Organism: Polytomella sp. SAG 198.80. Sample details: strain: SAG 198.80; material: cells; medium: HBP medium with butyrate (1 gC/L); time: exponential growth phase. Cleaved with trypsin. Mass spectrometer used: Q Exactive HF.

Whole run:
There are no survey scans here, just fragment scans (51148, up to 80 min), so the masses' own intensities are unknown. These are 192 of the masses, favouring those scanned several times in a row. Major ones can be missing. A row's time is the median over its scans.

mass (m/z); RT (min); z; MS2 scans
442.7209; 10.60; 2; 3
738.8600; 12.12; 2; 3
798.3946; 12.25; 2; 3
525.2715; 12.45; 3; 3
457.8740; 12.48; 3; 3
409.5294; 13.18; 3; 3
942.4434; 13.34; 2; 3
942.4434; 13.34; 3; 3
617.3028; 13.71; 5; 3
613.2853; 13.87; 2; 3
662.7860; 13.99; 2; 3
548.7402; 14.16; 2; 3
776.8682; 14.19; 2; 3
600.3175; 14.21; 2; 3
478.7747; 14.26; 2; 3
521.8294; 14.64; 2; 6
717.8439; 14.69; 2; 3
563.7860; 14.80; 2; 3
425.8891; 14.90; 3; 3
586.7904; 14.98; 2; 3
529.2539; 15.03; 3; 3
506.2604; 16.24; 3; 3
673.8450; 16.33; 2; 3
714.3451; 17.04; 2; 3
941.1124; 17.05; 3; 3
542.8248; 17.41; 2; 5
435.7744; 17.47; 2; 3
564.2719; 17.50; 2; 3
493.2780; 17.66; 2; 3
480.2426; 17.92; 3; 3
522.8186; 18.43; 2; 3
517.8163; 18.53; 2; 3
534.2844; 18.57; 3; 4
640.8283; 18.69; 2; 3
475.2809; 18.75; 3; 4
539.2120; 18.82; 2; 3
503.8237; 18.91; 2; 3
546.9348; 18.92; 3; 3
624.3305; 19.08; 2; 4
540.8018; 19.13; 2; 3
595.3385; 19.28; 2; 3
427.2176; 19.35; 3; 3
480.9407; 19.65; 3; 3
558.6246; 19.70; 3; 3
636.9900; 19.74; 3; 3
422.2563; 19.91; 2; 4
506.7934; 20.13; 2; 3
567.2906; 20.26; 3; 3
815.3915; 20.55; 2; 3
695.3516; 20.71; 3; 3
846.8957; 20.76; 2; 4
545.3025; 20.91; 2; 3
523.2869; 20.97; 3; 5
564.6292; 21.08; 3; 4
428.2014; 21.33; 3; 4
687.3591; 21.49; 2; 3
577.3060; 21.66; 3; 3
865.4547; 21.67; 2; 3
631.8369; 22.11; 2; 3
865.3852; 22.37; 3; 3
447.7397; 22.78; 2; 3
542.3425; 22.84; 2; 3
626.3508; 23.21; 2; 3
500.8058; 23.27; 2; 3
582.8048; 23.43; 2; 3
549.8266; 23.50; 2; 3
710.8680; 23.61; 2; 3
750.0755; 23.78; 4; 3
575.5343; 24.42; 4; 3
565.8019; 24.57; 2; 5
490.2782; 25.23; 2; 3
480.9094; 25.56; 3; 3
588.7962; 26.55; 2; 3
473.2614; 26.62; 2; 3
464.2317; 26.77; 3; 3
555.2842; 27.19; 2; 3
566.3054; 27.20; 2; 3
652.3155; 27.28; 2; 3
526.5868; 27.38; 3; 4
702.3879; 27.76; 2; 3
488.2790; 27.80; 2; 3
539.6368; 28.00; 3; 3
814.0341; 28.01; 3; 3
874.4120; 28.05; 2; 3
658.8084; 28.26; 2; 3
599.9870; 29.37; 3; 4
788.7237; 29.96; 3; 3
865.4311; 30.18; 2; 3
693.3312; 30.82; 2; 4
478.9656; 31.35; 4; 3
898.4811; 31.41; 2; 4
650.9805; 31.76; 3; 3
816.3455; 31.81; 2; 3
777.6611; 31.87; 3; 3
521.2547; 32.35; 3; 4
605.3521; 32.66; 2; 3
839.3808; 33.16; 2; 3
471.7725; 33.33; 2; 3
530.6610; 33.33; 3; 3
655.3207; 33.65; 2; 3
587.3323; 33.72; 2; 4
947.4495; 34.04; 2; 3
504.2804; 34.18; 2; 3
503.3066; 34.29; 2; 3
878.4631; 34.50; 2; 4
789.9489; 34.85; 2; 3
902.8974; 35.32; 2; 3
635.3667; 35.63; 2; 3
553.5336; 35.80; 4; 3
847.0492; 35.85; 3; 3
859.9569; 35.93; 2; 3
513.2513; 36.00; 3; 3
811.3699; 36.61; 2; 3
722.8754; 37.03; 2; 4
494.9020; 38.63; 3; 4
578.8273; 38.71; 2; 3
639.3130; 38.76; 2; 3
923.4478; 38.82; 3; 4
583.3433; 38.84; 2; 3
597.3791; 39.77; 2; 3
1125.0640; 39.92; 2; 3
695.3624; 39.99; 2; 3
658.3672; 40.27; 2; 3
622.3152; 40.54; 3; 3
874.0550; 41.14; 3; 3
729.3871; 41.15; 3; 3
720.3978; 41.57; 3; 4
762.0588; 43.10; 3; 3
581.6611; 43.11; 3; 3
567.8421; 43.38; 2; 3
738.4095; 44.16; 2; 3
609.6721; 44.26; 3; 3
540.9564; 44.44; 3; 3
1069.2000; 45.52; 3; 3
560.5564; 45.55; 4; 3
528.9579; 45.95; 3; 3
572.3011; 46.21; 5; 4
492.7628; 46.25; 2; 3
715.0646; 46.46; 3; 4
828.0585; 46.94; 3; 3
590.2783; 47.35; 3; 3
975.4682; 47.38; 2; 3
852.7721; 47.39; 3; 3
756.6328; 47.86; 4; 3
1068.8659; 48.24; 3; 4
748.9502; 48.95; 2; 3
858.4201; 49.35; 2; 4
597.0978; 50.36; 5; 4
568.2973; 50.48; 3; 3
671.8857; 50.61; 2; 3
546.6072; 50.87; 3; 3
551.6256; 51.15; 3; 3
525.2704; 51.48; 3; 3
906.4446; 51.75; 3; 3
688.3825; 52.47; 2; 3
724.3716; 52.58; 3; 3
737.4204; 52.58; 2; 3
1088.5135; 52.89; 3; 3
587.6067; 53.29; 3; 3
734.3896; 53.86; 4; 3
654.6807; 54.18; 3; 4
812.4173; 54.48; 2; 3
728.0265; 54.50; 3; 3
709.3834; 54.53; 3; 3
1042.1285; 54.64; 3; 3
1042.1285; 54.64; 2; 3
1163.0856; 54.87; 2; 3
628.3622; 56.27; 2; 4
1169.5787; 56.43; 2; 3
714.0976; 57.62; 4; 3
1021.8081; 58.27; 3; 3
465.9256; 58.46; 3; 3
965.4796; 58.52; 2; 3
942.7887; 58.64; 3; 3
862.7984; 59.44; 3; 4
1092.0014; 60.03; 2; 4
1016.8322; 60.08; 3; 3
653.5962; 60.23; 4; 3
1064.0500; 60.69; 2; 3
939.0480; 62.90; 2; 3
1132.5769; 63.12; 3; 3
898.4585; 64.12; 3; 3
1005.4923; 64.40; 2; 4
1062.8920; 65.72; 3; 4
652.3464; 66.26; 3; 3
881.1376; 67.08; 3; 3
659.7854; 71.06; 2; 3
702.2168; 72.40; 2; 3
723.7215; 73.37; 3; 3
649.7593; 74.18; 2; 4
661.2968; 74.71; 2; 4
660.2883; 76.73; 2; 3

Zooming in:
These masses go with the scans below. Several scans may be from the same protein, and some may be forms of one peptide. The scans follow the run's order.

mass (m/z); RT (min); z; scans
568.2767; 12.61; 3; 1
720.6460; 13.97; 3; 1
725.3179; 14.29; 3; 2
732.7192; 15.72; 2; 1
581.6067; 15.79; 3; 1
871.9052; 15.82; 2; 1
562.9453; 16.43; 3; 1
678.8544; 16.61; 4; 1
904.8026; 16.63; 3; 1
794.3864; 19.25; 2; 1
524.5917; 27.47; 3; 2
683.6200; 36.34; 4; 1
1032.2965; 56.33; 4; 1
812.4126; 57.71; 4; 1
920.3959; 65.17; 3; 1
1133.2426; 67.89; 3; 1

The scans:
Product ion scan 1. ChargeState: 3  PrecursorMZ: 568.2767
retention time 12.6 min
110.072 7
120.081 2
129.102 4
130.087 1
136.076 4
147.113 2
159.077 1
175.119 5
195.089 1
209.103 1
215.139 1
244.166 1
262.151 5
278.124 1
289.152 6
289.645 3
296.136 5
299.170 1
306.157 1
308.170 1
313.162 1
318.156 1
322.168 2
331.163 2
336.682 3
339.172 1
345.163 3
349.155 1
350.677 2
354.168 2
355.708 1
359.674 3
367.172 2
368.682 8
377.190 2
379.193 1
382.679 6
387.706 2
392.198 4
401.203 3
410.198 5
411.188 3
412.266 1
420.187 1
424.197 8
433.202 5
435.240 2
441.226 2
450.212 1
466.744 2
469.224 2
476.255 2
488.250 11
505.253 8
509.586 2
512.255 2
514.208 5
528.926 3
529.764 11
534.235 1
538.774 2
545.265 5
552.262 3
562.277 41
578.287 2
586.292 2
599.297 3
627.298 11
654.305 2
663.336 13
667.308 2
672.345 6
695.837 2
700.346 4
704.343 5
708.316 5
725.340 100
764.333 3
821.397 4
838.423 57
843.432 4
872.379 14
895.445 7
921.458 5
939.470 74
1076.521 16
Ranking:
  TGHAM(+15.99)LHTLYGQAMR 99%
Source protein: Succinate dehydrogenase [ubiquinone] flavoprotein subunit, mitochondrial (PPAR00522_LOCUS1263, A0A7S0UQ10, Polytomella parva)
Interpreted peaks:
m/z 110.072: H immonium
m/z 136.076: Y immonium
m/z 159.077: b2
m/z 175.119: y1
m/z 195.089: int GH
m/z 209.103: int HA
m/z 215.139: int TL
m/z 278.124: b3-H2O
m/z 296.136: b3
m/z 306.157: y2
m/z 367.172: b4
m/z 377.190: y3
m/z 382.679: b7++
m/z 420.187: int YGQA
m/z 424.197: b8-H2O++
m/z 433.202: b8++
m/z 450.212: b5-CH4SO
m/z 469.224: int HAM(+15.99)L
m/z 505.253: y4
m/z 514.208: b5
m/z 529.764: y9-H2O++
m/z 538.774: y9++
m/z 562.277: y5
m/z 599.297: a6
m/z 627.298: b6
m/z 672.345: y12-CH4SO++
m/z 695.837: y12-NH3++
m/z 704.343: y12++
m/z 708.316: y6-NH3
m/z 725.340: y6
m/z 821.397: y7-NH3
m/z 838.423: y7
m/z 921.458: y8-H2O
m/z 939.470: y8
m/z 1076.521: y9

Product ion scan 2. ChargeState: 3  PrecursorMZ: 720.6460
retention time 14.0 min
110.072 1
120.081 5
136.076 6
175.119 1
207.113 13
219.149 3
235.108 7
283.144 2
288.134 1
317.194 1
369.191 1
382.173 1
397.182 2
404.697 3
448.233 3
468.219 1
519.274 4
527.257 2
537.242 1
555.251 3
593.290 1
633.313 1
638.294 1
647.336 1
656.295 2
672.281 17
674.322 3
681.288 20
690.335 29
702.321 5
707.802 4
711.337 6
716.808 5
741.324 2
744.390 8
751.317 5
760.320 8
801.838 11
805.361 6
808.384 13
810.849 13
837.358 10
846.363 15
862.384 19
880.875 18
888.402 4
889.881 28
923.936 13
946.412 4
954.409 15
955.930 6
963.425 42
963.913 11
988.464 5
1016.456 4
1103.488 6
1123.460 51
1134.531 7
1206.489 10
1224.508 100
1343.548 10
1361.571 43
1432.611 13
Ranking:
  AYFSATSAHTC(+57.02)TGDGNAMAAR 99%
Source protein: Succinate dehydrogenase [ubiquinone] flavoprotein subunit, mitochondrial (PPAR00522_LOCUS1263, A0A7S0UQ10, Polytomella parva)
Interpreted peaks:
m/z 110.072: H immonium
m/z 120.081: F immonium
m/z 136.076: Y immonium
m/z 175.119: y1
m/z 207.113: a2
m/z 235.108: b2
m/z 317.194: y3
m/z 382.173: b3
m/z 397.182: int TSAH
m/z 448.233: y4
m/z 519.274: y5
m/z 633.313: y6
m/z 672.281: y13-H2O++
m/z 681.288: y13++
m/z 690.335: y7
m/z 707.802: y14-H2O++
m/z 716.808: y14++
m/z 751.317: y15-H2O++
m/z 760.320: y15++
m/z 801.838: y16-H2O++
m/z 805.361: y8
m/z 810.849: y16++
m/z 837.358: y17-H2O++
m/z 846.363: y17++
m/z 862.384: y9
m/z 880.875: y18-H2O++
m/z 889.881: y18++
m/z 946.412: y10-NH3
m/z 954.409: y19-H2O++
m/z 963.425: y10
m/z 1123.460: y11
m/z 1206.489: y12-H2O
m/z 1224.508: y12
m/z 1343.548: y13-H2O
m/z 1361.571: y13
m/z 1432.611: y14

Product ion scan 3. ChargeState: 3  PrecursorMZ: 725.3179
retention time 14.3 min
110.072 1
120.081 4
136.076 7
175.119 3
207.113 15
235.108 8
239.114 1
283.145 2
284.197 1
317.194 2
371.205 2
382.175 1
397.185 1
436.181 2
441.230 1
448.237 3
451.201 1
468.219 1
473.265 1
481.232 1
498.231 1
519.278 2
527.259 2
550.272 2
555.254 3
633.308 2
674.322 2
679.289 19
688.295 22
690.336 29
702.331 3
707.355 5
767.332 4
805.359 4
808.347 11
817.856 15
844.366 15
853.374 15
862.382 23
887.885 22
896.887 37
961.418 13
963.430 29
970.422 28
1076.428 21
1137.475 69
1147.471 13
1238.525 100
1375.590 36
Against scan 2, the neutral mass is about 14.02 Da heavier. Recurring here: scan 2's y3, y4, y5, y6, y7, y8, y9 and y10. Moved by the same mass, divided by the ion's charge: that scan's y11 to 1137.475, y12 to 1238.525, y13 to 1375.590, y13++ to 688.295, y15++ to 767.332.
Ranking:
  AYFSATSAHTC(+71.04)TGDGNAMAAR 90%
Source protein: Succinate dehydrogenase [ubiquinone] flavoprotein subunit, mitochondrial (PPAR00522_LOCUS1263, A0A7S0UQ10, Polytomella parva)
Interpreted peaks:
m/z 110.072: H immonium
m/z 120.081: F immonium
m/z 136.076: Y immonium
m/z 175.119: y1
m/z 207.113: a2
m/z 235.108: b2
m/z 239.114: int HT
m/z 317.194: y3
m/z 382.175: b3
m/z 397.185: int TSAH
m/z 448.237: y4
m/z 451.201: b4-H2O
m/z 519.278: y5
m/z 633.308: y6
m/z 679.289: y13-H2O++
m/z 688.295: y13++
m/z 690.336: y7
m/z 767.332: y15++
m/z 805.359: y8
m/z 817.856: y16++
m/z 844.366: y9-H2O
m/z 853.374: y17++
m/z 862.382: y9
m/z 887.885: y18-H2O++
m/z 896.887: y18++
m/z 961.418: y19-H2O++
m/z 963.430: y10
m/z 970.422: y19++
m/z 1137.475: y11
m/z 1238.525: y12
m/z 1375.590: y13

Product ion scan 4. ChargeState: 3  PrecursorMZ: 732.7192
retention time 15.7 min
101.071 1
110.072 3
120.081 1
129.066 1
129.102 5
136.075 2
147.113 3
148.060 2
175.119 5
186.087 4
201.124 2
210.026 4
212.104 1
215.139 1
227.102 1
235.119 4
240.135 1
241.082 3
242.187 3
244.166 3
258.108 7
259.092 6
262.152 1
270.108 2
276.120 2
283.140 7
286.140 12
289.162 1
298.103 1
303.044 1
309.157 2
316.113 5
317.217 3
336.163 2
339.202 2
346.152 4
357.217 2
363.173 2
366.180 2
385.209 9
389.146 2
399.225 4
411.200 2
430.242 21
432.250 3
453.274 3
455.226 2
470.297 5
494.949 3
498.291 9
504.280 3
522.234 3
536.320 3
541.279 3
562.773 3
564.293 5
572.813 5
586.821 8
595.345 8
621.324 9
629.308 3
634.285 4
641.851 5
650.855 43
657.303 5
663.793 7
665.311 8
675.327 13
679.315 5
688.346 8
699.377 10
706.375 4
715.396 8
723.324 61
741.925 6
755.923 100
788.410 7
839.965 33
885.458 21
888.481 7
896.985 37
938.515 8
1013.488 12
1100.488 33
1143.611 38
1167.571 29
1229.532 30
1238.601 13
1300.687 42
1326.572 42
Ranking:
  VGEVLKPNTPHQPLPANAGQE 99%
Source protein: Succinate dehydrogenase [ubiquinone] flavoprotein subunit, mitochondrial (PPAR00522_LOCUS1263, A0A7S0UQ10, Polytomella parva)
Interpreted peaks:
m/z 101.071: Q immonium
m/z 110.072: H immonium
m/z 129.066: int AG
m/z 129.102: a2
m/z 148.060: y1
m/z 186.087: int AN
m/z 212.104: int PN
m/z 235.119: int PH
m/z 242.187: int LK
m/z 258.108: y2-H2O
m/z 259.092: y2-NH3
m/z 276.120: y2
m/z 283.140: int PAN
m/z 286.140: b3
m/z 316.113: y3-NH3
m/z 339.202: int QPL
m/z 385.209: b4
m/z 399.225: int GEVL
m/z 411.200: int PANAG
m/z 470.297: a5
m/z 498.291: b5
m/z 586.821: b11++
m/z 641.851: b12-H2O++
m/z 650.855: b12++
m/z 699.377: b13++
m/z 755.923: b14++
m/z 839.965: b16++
m/z 888.481: b17-NH3++
m/z 896.985: b17++
m/z 938.515: b9
m/z 1300.687: b12

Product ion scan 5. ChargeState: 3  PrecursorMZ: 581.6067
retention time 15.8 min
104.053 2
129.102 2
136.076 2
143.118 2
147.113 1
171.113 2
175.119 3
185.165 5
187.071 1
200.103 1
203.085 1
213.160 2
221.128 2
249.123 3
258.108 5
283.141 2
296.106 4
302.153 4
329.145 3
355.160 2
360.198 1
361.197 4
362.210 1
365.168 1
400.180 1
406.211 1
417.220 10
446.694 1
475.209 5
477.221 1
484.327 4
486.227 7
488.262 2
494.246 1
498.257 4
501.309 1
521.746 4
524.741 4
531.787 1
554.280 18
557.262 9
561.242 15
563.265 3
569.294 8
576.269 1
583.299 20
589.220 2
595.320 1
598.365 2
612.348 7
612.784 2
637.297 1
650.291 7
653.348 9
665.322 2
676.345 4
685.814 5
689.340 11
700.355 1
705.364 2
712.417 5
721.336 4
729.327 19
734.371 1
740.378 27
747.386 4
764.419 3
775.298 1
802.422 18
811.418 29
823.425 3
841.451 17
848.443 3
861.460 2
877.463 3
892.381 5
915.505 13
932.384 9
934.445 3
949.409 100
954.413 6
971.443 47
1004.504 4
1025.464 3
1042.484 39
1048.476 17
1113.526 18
Ranking:
  GLMAAGEAAC(+57.02)ASVHGANR 99%
Source protein: Succinate dehydrogenase [ubiquinone] flavoprotein subunit, mitochondrial (PPAR00522_LOCUS1263, A0A7S0UQ10, Polytomella parva)
Interpreted peaks:
m/z 104.053: M immonium
m/z 143.118: a2
m/z 171.113: b2
m/z 175.119: y1
m/z 187.071: int GE
m/z 200.103: int AAG
m/z 203.085: int MA
m/z 258.108: int AGE
m/z 302.153: b3
m/z 329.145: int AAGE
m/z 360.198: y3
m/z 406.211: y8++
m/z 417.220: y4
m/z 477.221: y9-H2O++
m/z 486.227: y9++
m/z 521.746: y10++
m/z 554.280: y5
m/z 557.262: y11++
m/z 612.784: y12-H2O++
m/z 650.291: y13++
m/z 653.348: y6
m/z 685.814: y14++
m/z 721.336: y15++
m/z 740.378: y7
m/z 811.418: y8
m/z 954.413: y9-NH3
m/z 971.443: y9
m/z 1025.464: y10-NH3
m/z 1042.484: y10
m/z 1113.526: y11
Probable co-eluting peptide: IVGYC(+57.02)AHWR [z=2] - b2 213.160, y2 361.197, y3 498.257, y4 569.294, y5 729.327, y7 949.409, y8 1048.476

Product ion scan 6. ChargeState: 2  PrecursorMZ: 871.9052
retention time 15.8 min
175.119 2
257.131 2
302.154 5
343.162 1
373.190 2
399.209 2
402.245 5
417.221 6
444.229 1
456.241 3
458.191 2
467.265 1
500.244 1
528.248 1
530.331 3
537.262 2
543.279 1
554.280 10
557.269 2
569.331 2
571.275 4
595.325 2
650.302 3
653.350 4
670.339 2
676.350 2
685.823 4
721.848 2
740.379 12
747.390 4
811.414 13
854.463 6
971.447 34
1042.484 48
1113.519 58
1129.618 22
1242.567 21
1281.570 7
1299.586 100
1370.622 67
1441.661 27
Same neutral mass as scan 5, in a different charge state and at about the same time. The peaks in common include scan 5's y7, y8, y9, y10, y11, y11++, y13++ and y14++.
Ranking:
  GLMAAGEAAC(+57.02)ASVHGANR 99%
Source protein: Succinate dehydrogenase [ubiquinone] flavoprotein subunit, mitochondrial (PPAR00522_LOCUS1263, A0A7S0UQ10, Polytomella parva)
Interpreted peaks:
m/z 175.119: y1
m/z 302.154: b3
m/z 373.190: b4
m/z 399.209: y4-H2O
m/z 417.221: y4
m/z 444.229: b5
m/z 554.280: y5
m/z 557.269: y11++
m/z 650.302: y13++
m/z 653.350: y6
m/z 685.823: y14++
m/z 740.379: y7
m/z 811.414: y8
m/z 971.447: y9
m/z 1042.484: y10
m/z 1113.519: y11
m/z 1242.567: y12
m/z 1281.570: y13-H2O
m/z 1299.586: y13
m/z 1370.622: y14
m/z 1441.661: y15

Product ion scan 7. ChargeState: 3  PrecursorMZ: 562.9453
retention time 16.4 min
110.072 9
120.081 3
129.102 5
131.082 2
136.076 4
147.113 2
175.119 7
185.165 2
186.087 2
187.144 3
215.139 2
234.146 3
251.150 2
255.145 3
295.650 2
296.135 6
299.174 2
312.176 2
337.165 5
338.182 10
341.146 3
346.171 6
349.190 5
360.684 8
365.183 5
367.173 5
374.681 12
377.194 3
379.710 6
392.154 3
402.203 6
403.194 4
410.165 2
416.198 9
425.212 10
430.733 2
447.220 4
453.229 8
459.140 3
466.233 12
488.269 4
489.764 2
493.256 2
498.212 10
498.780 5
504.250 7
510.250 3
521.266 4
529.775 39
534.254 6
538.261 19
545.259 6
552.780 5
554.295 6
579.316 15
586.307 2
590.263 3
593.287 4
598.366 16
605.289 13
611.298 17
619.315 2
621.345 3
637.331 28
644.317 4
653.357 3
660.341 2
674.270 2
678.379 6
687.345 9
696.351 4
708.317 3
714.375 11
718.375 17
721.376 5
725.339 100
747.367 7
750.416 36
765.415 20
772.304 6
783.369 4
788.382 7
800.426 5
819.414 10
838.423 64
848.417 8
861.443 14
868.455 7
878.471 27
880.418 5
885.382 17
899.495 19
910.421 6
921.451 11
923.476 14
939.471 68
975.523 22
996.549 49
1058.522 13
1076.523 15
Against scan 1, the neutral mass is about 15.99 Da lighter. The peaks in common include scan 1's b3, b4, y1, y3, y6, y7, y8 and y9. Shifted by that mass, divided by the ion's charge: scan 1's b5 to 498.212, b6 to 611.298, b7++ to 374.681, y12++ to 696.351.
Ranking:
  TGHAMLHTLYGQAMR 99%
Source protein: Succinate dehydrogenase [ubiquinone] flavoprotein subunit, mitochondrial (PPAR00522_LOCUS1263, A0A7S0UQ10, Polytomella parva)
Interpreted peaks:
m/z 110.072: H immonium
m/z 131.082: a2
m/z 136.076: Y immonium
m/z 175.119: y1
m/z 296.135: b3
m/z 367.173: b4
m/z 374.681: b7++
m/z 377.194: y3
m/z 416.198: b8-H2O++
m/z 453.229: int HAML
m/z 498.212: b5
m/z 586.307: y10-H2O++
m/z 593.287: b6-H2O
m/z 611.298: b6
m/z 687.345: y12-H2O++
m/z 696.351: y12++
m/z 708.317: y6-NH3
m/z 725.339: y6
m/z 838.423: y7
m/z 939.471: y8
m/z 1058.522: y9-H2O
m/z 1076.523: y9

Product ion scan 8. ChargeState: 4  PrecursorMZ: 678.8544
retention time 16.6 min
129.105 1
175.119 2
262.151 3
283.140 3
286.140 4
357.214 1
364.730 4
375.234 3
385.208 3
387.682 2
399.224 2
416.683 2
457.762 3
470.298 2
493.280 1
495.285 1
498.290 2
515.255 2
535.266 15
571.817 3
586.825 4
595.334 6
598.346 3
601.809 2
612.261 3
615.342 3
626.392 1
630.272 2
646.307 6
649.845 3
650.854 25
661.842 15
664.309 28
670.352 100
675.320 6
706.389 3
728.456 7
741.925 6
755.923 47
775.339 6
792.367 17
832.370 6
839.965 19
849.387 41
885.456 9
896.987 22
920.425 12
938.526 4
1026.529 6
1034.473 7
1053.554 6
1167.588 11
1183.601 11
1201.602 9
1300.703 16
Compared with scan 4, this peptide measures about 516.25 Da heavier. Shared peaks include scan 4's b5, b9, b11++, b12, b12++, b14++, b16++ and b17++. Moved by the same mass: that scan's y1 to 664.309 (y5 here), y2 to 792.367 (y6 here).
Ranking:
  VGEVLKPNTPHQPLPANAGQEC(+57.02)LSR 99%
Source protein: Succinate dehydrogenase [ubiquinone] flavoprotein subunit, mitochondrial (PPAR00522_LOCUS1263, A0A7S0UQ10, Polytomella parva)
Interpreted peaks:
m/z 175.119: y1
m/z 262.151: y2
m/z 283.140: int PAN
m/z 286.140: b3
m/z 357.214: a4
m/z 375.234: y3
m/z 385.208: b4
m/z 387.682: y6-H2O++
m/z 399.224: int GEVL
m/z 416.683: y7-NH3++
m/z 470.298: a5
m/z 493.280: int PLPAN
m/z 498.290: b5
m/z 535.266: y4
m/z 586.825: b11++
m/z 626.392: b6
m/z 650.854: b12++
m/z 664.309: y5
m/z 675.320: int PNTPHQ
m/z 755.923: b14++
m/z 775.339: y6-NH3
m/z 792.367: y6
m/z 839.965: b16++
m/z 849.387: y7
m/z 896.987: b17++
m/z 920.425: y8
m/z 938.526: b9
m/z 1034.473: y9
m/z 1300.703: b12

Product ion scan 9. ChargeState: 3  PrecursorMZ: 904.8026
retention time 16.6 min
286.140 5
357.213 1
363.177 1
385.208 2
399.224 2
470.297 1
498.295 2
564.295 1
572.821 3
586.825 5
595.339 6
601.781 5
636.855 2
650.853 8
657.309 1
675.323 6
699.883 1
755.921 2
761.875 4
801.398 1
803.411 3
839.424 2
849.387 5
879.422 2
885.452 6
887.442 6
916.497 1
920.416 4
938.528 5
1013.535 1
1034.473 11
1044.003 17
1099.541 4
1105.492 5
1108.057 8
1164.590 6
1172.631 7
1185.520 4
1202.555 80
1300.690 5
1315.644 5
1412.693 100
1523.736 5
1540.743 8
The same neutral mass as scan 8, at another charge and at about the same time. Recurring here: that scan's b9, b11++, b12, b12++, b14++, y7, y8 and y9.
Ranking:
  VGEVLKPNTPHQPLPANAGQEC(+57.02)LSR 99%
Source protein: Succinate dehydrogenase [ubiquinone] flavoprotein subunit, mitochondrial (PPAR00522_LOCUS1263, A0A7S0UQ10, Polytomella parva)
Interpreted peaks:
m/z 286.140: b3
m/z 357.213: a4
m/z 363.177: int PHQ
m/z 385.208: b4
m/z 399.224: int GEVL
m/z 470.297: a5
m/z 498.295: b5
m/z 586.825: b11++
m/z 601.781: y11++
m/z 650.853: b12++
m/z 675.323: int PNTPHQ
m/z 755.921: b14++
m/z 761.875: y14-H2O++
m/z 839.424: y15++
m/z 849.387: y7
m/z 879.422: y16-NH3++
m/z 920.416: y8
m/z 938.528: b9
m/z 1034.473: y9
m/z 1044.003: y19++
m/z 1099.541: y20-NH3++
m/z 1105.492: y10
m/z 1108.057: y20++
m/z 1164.590: y21++
m/z 1172.631: b11
m/z 1185.520: y11-NH3
m/z 1202.555: y11
m/z 1300.690: b12
m/z 1315.644: y12
m/z 1412.693: y13
m/z 1523.736: y14-NH3
m/z 1540.743: y14

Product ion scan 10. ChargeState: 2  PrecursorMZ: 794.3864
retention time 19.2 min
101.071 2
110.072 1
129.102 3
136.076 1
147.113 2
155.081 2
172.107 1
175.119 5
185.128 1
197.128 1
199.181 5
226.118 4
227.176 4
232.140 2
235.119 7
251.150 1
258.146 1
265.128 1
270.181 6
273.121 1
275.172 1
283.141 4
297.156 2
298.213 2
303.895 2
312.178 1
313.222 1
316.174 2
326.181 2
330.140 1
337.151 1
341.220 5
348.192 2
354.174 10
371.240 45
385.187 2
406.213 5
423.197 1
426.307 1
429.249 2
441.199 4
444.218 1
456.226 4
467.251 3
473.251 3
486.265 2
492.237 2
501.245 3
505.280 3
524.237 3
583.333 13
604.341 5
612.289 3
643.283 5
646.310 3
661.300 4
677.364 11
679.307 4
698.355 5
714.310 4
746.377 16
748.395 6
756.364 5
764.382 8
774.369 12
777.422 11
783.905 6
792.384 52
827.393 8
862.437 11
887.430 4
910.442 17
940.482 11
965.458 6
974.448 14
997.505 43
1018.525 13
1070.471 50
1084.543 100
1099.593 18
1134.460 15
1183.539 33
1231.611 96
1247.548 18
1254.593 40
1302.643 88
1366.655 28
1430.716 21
Ranking:
  GVIALC(+57.02)M(+15.99)EDGTLHR 90%
Source protein: Succinate dehydrogenase [ubiquinone] flavoprotein subunit, mitochondrial (PPAR00522_LOCUS1263, A0A7S0UQ10, Polytomella parva)
Interpreted peaks:
m/z 110.072: H immonium
m/z 129.102: a2
m/z 175.119: y1
m/z 270.181: b3
m/z 312.178: y2
m/z 313.222: a4
m/z 341.220: b4
m/z 583.333: y5
m/z 698.355: y6
m/z 827.393: y7
m/z 910.442: y8-CH4SO
m/z 974.448: y8
m/z 1070.471: y9-CH4SO
m/z 1134.460: y9
m/z 1247.548: y10
m/z 1254.593: y11-CH4SO

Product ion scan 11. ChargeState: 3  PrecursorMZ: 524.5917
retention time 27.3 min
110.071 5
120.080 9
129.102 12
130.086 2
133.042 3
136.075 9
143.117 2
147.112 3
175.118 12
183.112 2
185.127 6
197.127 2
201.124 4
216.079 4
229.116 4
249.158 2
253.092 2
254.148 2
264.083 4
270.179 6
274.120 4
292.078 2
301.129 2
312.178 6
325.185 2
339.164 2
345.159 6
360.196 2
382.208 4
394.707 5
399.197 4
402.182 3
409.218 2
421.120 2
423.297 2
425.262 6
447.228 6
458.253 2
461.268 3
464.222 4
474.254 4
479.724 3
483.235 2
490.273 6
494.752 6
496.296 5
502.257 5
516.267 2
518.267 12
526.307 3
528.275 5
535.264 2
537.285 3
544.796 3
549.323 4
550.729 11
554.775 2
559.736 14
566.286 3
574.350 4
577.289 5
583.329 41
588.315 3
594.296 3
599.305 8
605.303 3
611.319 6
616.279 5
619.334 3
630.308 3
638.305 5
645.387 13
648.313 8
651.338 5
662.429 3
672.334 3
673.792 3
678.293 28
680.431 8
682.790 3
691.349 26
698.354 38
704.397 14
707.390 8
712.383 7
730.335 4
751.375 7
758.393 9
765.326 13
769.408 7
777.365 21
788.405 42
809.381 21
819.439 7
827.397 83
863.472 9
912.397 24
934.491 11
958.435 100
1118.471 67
Compared with scan 10, this peptide measures about 16.00 Da lighter. Recurring here: that scan's b3, y1, y2, y5, y6 and y7. Moved by the same mass: that scan's y8 to 958.435, y9 to 1118.471.
Ranking:
  GVIALC(+57.02)MEDGTLHR 99%
Source protein: Succinate dehydrogenase [ubiquinone] flavoprotein subunit, mitochondrial (PPAR00522_LOCUS1263, A0A7S0UQ10, Polytomella parva)
Interpreted peaks:
m/z 110.071: H immonium
m/z 129.102: a2
m/z 133.042: C(cam) immonium
m/z 175.118: y1
m/z 185.127: int IA
m/z 264.083: int C(+57.02)M-CO
m/z 270.179: b3
m/z 274.120: int LC(+57.02)
m/z 292.078: int C(+57.02)M
m/z 312.178: y2
m/z 345.159: int ALC(+57.02)
m/z 409.218: int GTLH
m/z 421.120: int C(+57.02)ME
m/z 425.262: y3
m/z 479.724: y8++
m/z 526.307: y4
m/z 550.729: y9-H2O++
m/z 559.736: y9++
m/z 583.329: y5
m/z 616.279: y10++
m/z 698.354: y6
m/z 809.381: y7-H2O
m/z 827.397: y7
m/z 958.435: y8
m/z 1118.471: y9

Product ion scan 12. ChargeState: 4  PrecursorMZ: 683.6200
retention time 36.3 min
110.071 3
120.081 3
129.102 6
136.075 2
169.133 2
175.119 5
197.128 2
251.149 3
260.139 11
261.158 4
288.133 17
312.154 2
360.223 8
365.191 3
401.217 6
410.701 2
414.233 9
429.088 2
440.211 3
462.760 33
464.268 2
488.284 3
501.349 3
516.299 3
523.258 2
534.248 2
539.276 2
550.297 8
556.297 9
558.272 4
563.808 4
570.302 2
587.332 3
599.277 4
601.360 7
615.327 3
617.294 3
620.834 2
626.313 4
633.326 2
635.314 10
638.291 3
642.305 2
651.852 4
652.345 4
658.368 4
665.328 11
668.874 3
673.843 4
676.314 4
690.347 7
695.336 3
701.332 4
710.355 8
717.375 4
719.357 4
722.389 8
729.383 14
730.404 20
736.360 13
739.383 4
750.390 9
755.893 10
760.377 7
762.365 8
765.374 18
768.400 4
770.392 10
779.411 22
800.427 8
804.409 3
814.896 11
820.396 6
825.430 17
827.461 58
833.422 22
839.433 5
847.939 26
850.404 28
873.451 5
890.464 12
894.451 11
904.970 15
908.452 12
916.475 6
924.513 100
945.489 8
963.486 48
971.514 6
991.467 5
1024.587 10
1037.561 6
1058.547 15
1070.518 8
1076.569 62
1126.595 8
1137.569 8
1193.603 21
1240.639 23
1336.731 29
Ranking:
  GVGPEKDHIFLHLNHLPPELLAER 90%
Source protein: Succinate dehydrogenase [ubiquinone] flavoprotein subunit, mitochondrial (PPAR00522_LOCUS1263, A0A7S0UQ10, Polytomella parva)
Interpreted peaks:
m/z 110.071: H immonium
m/z 120.081: F immonium
m/z 129.102: a2
m/z 175.119: y1
m/z 365.191: int HLN
m/z 410.701: b8++
m/z 414.233: y7++
m/z 440.211: b5
m/z 462.760: y8++
m/z 488.284: y4
m/z 550.297: b6-H2O
m/z 601.360: y5
m/z 665.328: b7-H2O
m/z 722.389: b13++
m/z 730.404: y6
m/z 779.411: b14++
m/z 820.396: b8
m/z 827.461: y7
m/z 839.433: b15-NH3++
m/z 847.939: b15++
m/z 924.513: y8

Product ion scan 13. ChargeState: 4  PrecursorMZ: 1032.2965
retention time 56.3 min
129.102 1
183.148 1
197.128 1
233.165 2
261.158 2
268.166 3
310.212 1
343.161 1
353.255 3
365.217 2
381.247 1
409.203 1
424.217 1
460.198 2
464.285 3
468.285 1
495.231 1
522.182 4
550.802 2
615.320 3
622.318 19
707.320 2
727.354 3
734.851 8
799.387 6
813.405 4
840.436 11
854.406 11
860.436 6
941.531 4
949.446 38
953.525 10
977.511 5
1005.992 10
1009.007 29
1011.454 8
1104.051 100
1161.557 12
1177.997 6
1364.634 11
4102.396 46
Ranking:
  LPGISETAAIFAGVDVTKEPIPVLPTVHYNM(+15.99)GGIPTNYK 60%
Source protein: Succinate dehydrogenase [ubiquinone] flavoprotein subunit, mitochondrial (PPAR00522_LOCUS1263, A0A7S0UQ10, Polytomella parva), if the peptide is right
Interpreted peaks:
m/z 129.102: y1-H2O
m/z 183.148: a2
m/z 268.166: b3
m/z 310.212: int IPV
m/z 343.161: int AGVD
m/z 353.255: a4
m/z 381.247: b4
m/z 424.217: y3
m/z 468.285: b5
m/z 622.318: y5
m/z 840.436: b9
m/z 854.406: y15++
m/z 953.525: b10
m/z 1009.007: y18++

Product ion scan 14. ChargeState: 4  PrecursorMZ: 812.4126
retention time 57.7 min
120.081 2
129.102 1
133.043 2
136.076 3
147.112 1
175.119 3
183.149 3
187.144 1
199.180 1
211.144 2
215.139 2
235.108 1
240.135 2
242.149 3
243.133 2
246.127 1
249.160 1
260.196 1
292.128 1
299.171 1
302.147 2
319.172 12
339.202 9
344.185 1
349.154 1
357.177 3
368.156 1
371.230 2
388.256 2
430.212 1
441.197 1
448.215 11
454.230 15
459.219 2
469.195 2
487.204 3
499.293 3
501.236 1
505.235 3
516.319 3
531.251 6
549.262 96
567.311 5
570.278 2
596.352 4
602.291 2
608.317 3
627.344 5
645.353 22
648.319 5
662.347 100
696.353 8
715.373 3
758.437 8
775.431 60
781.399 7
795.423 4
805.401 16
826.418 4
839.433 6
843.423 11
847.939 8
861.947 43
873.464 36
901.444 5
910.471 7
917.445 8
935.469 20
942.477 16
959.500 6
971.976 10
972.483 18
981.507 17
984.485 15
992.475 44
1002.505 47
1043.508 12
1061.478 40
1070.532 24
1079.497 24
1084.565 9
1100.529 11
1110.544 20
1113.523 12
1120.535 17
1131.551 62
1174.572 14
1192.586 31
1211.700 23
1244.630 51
Ranking:
  AGIPLQDLEFVQFHPTGIYGAGC(+57.02)LITEGSR 90%
Source protein: Succinate dehydrogenase [ubiquinone] flavoprotein subunit, mitochondrial (PPAR00522_LOCUS1263, A0A7S0UQ10, Polytomella parva)
Interpreted peaks:
m/z 120.081: F immonium
m/z 133.043: C(cam) immonium
m/z 136.076: Y immonium
m/z 175.119: y1
m/z 242.149: b3
m/z 292.128: int YGA
m/z 302.147: y3-NH3
m/z 319.172: y3
m/z 339.202: b4
m/z 357.177: int LQD
m/z 448.215: y4
m/z 454.230: int PLQD
m/z 531.251: y5-H2O
m/z 549.262: y5
m/z 567.311: int PLQDL
m/z 662.347: y6
m/z 696.353: int PLQDLE
m/z 775.431: y7
m/z 917.445: y8-H2O
m/z 935.469: y8
m/z 992.475: y9
m/z 1002.505: y27+++
m/z 1084.565: b10
m/z 1120.535: y11

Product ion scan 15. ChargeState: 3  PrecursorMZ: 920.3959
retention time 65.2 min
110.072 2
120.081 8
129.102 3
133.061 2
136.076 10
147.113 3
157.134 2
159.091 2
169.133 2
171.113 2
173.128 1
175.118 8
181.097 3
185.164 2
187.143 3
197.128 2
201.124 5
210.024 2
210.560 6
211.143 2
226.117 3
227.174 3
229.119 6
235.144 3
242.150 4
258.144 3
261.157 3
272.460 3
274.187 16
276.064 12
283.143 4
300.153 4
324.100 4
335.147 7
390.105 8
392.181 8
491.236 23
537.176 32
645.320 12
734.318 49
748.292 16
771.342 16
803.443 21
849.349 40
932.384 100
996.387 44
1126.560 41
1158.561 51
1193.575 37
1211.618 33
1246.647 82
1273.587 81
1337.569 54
Ranking:
  DC(+57.02)NFYVEYFALDLIM(+15.99)DNEGVC(+57.02)R 90%
Source protein: Succinate dehydrogenase [ubiquinone] flavoprotein subunit, mitochondrial (PPAR00522_LOCUS1263, A0A7S0UQ10, Polytomella parva)
Interpreted peaks:
m/z 120.081: F immonium
m/z 136.076: Y immonium
m/z 175.118: y1
m/z 276.064: b2
m/z 300.153: int ALD
m/z 335.147: y2
m/z 390.105: b3
m/z 392.181: int YVE
m/z 491.236: y4
m/z 537.176: b4
m/z 734.318: y6
m/z 849.349: y7
m/z 932.384: y8-CH4SO
m/z 996.387: y8
m/z 1337.569: y11

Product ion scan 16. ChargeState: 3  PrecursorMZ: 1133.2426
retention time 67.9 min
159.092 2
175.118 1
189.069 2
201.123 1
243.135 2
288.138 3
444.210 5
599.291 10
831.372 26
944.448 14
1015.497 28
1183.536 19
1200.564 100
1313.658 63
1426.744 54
Ranking:
  GMVWNTDLIETLELENLLINAAITMHSAER 90%
Source protein: Succinate dehydrogenase [ubiquinone] flavoprotein subunit, mitochondrial (PPAR00522_LOCUS1263, A0A7S0UQ10, Polytomella parva)
Interpreted peaks:
m/z 159.092: W immonium
m/z 175.118: y1
m/z 189.069: b2
m/z 243.135: int IE
m/z 288.138: b3
m/z 444.210: int NTDL
m/z 599.291: y5
m/z 831.372: y7
m/z 944.448: y8
m/z 1015.497: y9
m/z 1183.536: y11-NH3
m/z 1200.564: y11
m/z 1313.658: y12
m/z 1426.744: y13

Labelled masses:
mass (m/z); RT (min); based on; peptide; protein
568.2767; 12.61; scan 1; TGHAM(+15.99)LHTLYGQAMR; Succinate dehydrogenase [ubiquinone] flavoprotein subunit, mitochondrial (A0A7S0UQ10)
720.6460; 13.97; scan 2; AYFSATSAHTC(+57.02)TGDGNAMAAR; Succinate dehydrogenase [ubiquinone] flavoprotein subunit, mitochondrial (A0A7S0UQ10)
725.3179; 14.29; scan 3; AYFSATSAHTC(+71.04)TGDGNAMAAR; Succinate dehydrogenase [ubiquinone] flavoprotein subunit, mitochondrial (A0A7S0UQ10)
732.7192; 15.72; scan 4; VGEVLKPNTPHQPLPANAGQE; Succinate dehydrogenase [ubiquinone] flavoprotein subunit, mitochondrial (A0A7S0UQ10)
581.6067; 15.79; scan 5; GLMAAGEAAC(+57.02)ASVHGANR; Succinate dehydrogenase [ubiquinone] flavoprotein subunit, mitochondrial (A0A7S0UQ10)
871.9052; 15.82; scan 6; GLMAAGEAAC(+57.02)ASVHGANR; Succinate dehydrogenase [ubiquinone] flavoprotein subunit, mitochondrial (A0A7S0UQ10)
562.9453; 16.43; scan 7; TGHAMLHTLYGQAMR; Succinate dehydrogenase [ubiquinone] flavoprotein subunit, mitochondrial (A0A7S0UQ10)
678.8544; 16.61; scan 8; VGEVLKPNTPHQPLPANAGQEC(+57.02)LSR; Succinate dehydrogenase [ubiquinone] flavoprotein subunit, mitochondrial (A0A7S0UQ10)
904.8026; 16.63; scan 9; VGEVLKPNTPHQPLPANAGQEC(+57.02)LSR; Succinate dehydrogenase [ubiquinone] flavoprotein subunit, mitochondrial (A0A7S0UQ10)
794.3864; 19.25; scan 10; GVIALC(+57.02)M(+15.99)EDGTLHR; Succinate dehydrogenase [ubiquinone] flavoprotein subunit, mitochondrial (A0A7S0UQ10)
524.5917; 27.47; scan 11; GVIALC(+57.02)MEDGTLHR; Succinate dehydrogenase [ubiquinone] flavoprotein subunit, mitochondrial (A0A7S0UQ10)
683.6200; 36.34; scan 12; GVGPEKDHIFLHLNHLPPELLAER; Succinate dehydrogenase [ubiquinone] flavoprotein subunit, mitochondrial (A0A7S0UQ10)
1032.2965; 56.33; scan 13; LPGISETAAIFAGVDVTKEPIPVLPTVHYNM(+15.99)GGIPTNYK (uncertain); Succinate dehydrogenase [ubiquinone] flavoprotein subunit, mitochondrial (A0A7S0UQ10), if the peptide is right
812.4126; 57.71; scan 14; AGIPLQDLEFVQFHPTGIYGAGC(+57.02)LITEGSR; Succinate dehydrogenase [ubiquinone] flavoprotein subunit, mitochondrial (A0A7S0UQ10)
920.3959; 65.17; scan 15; DC(+57.02)NFYVEYFALDLIM(+15.99)DNEGVC(+57.02)R; Succinate dehydrogenase [ubiquinone] flavoprotein subunit, mitochondrial (A0A7S0UQ10)
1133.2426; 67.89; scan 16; GMVWNTDLIETLELENLLINAAITMHSAER; Succinate dehydrogenase [ubiquinone] flavoprotein subunit, mitochondrial (A0A7S0UQ10)

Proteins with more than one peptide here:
- Scans 1, 2, 3, 4, 5, 6, 7, 8, 9, 10, 11, 12, 14, 15 and 16: 10 peptides of Succinate dehydrogenase [ubiquinone] flavoprotein subunit, mitochondrial (PPAR00522_LOCUS1263, A0A7S0UQ10, Polytomella parva). These scans cover residues 170-184, 186-221, 237-287, 331-354, 410-427, 447-471 and 531-560 of its 623 residues. Scan 13 may belong here too.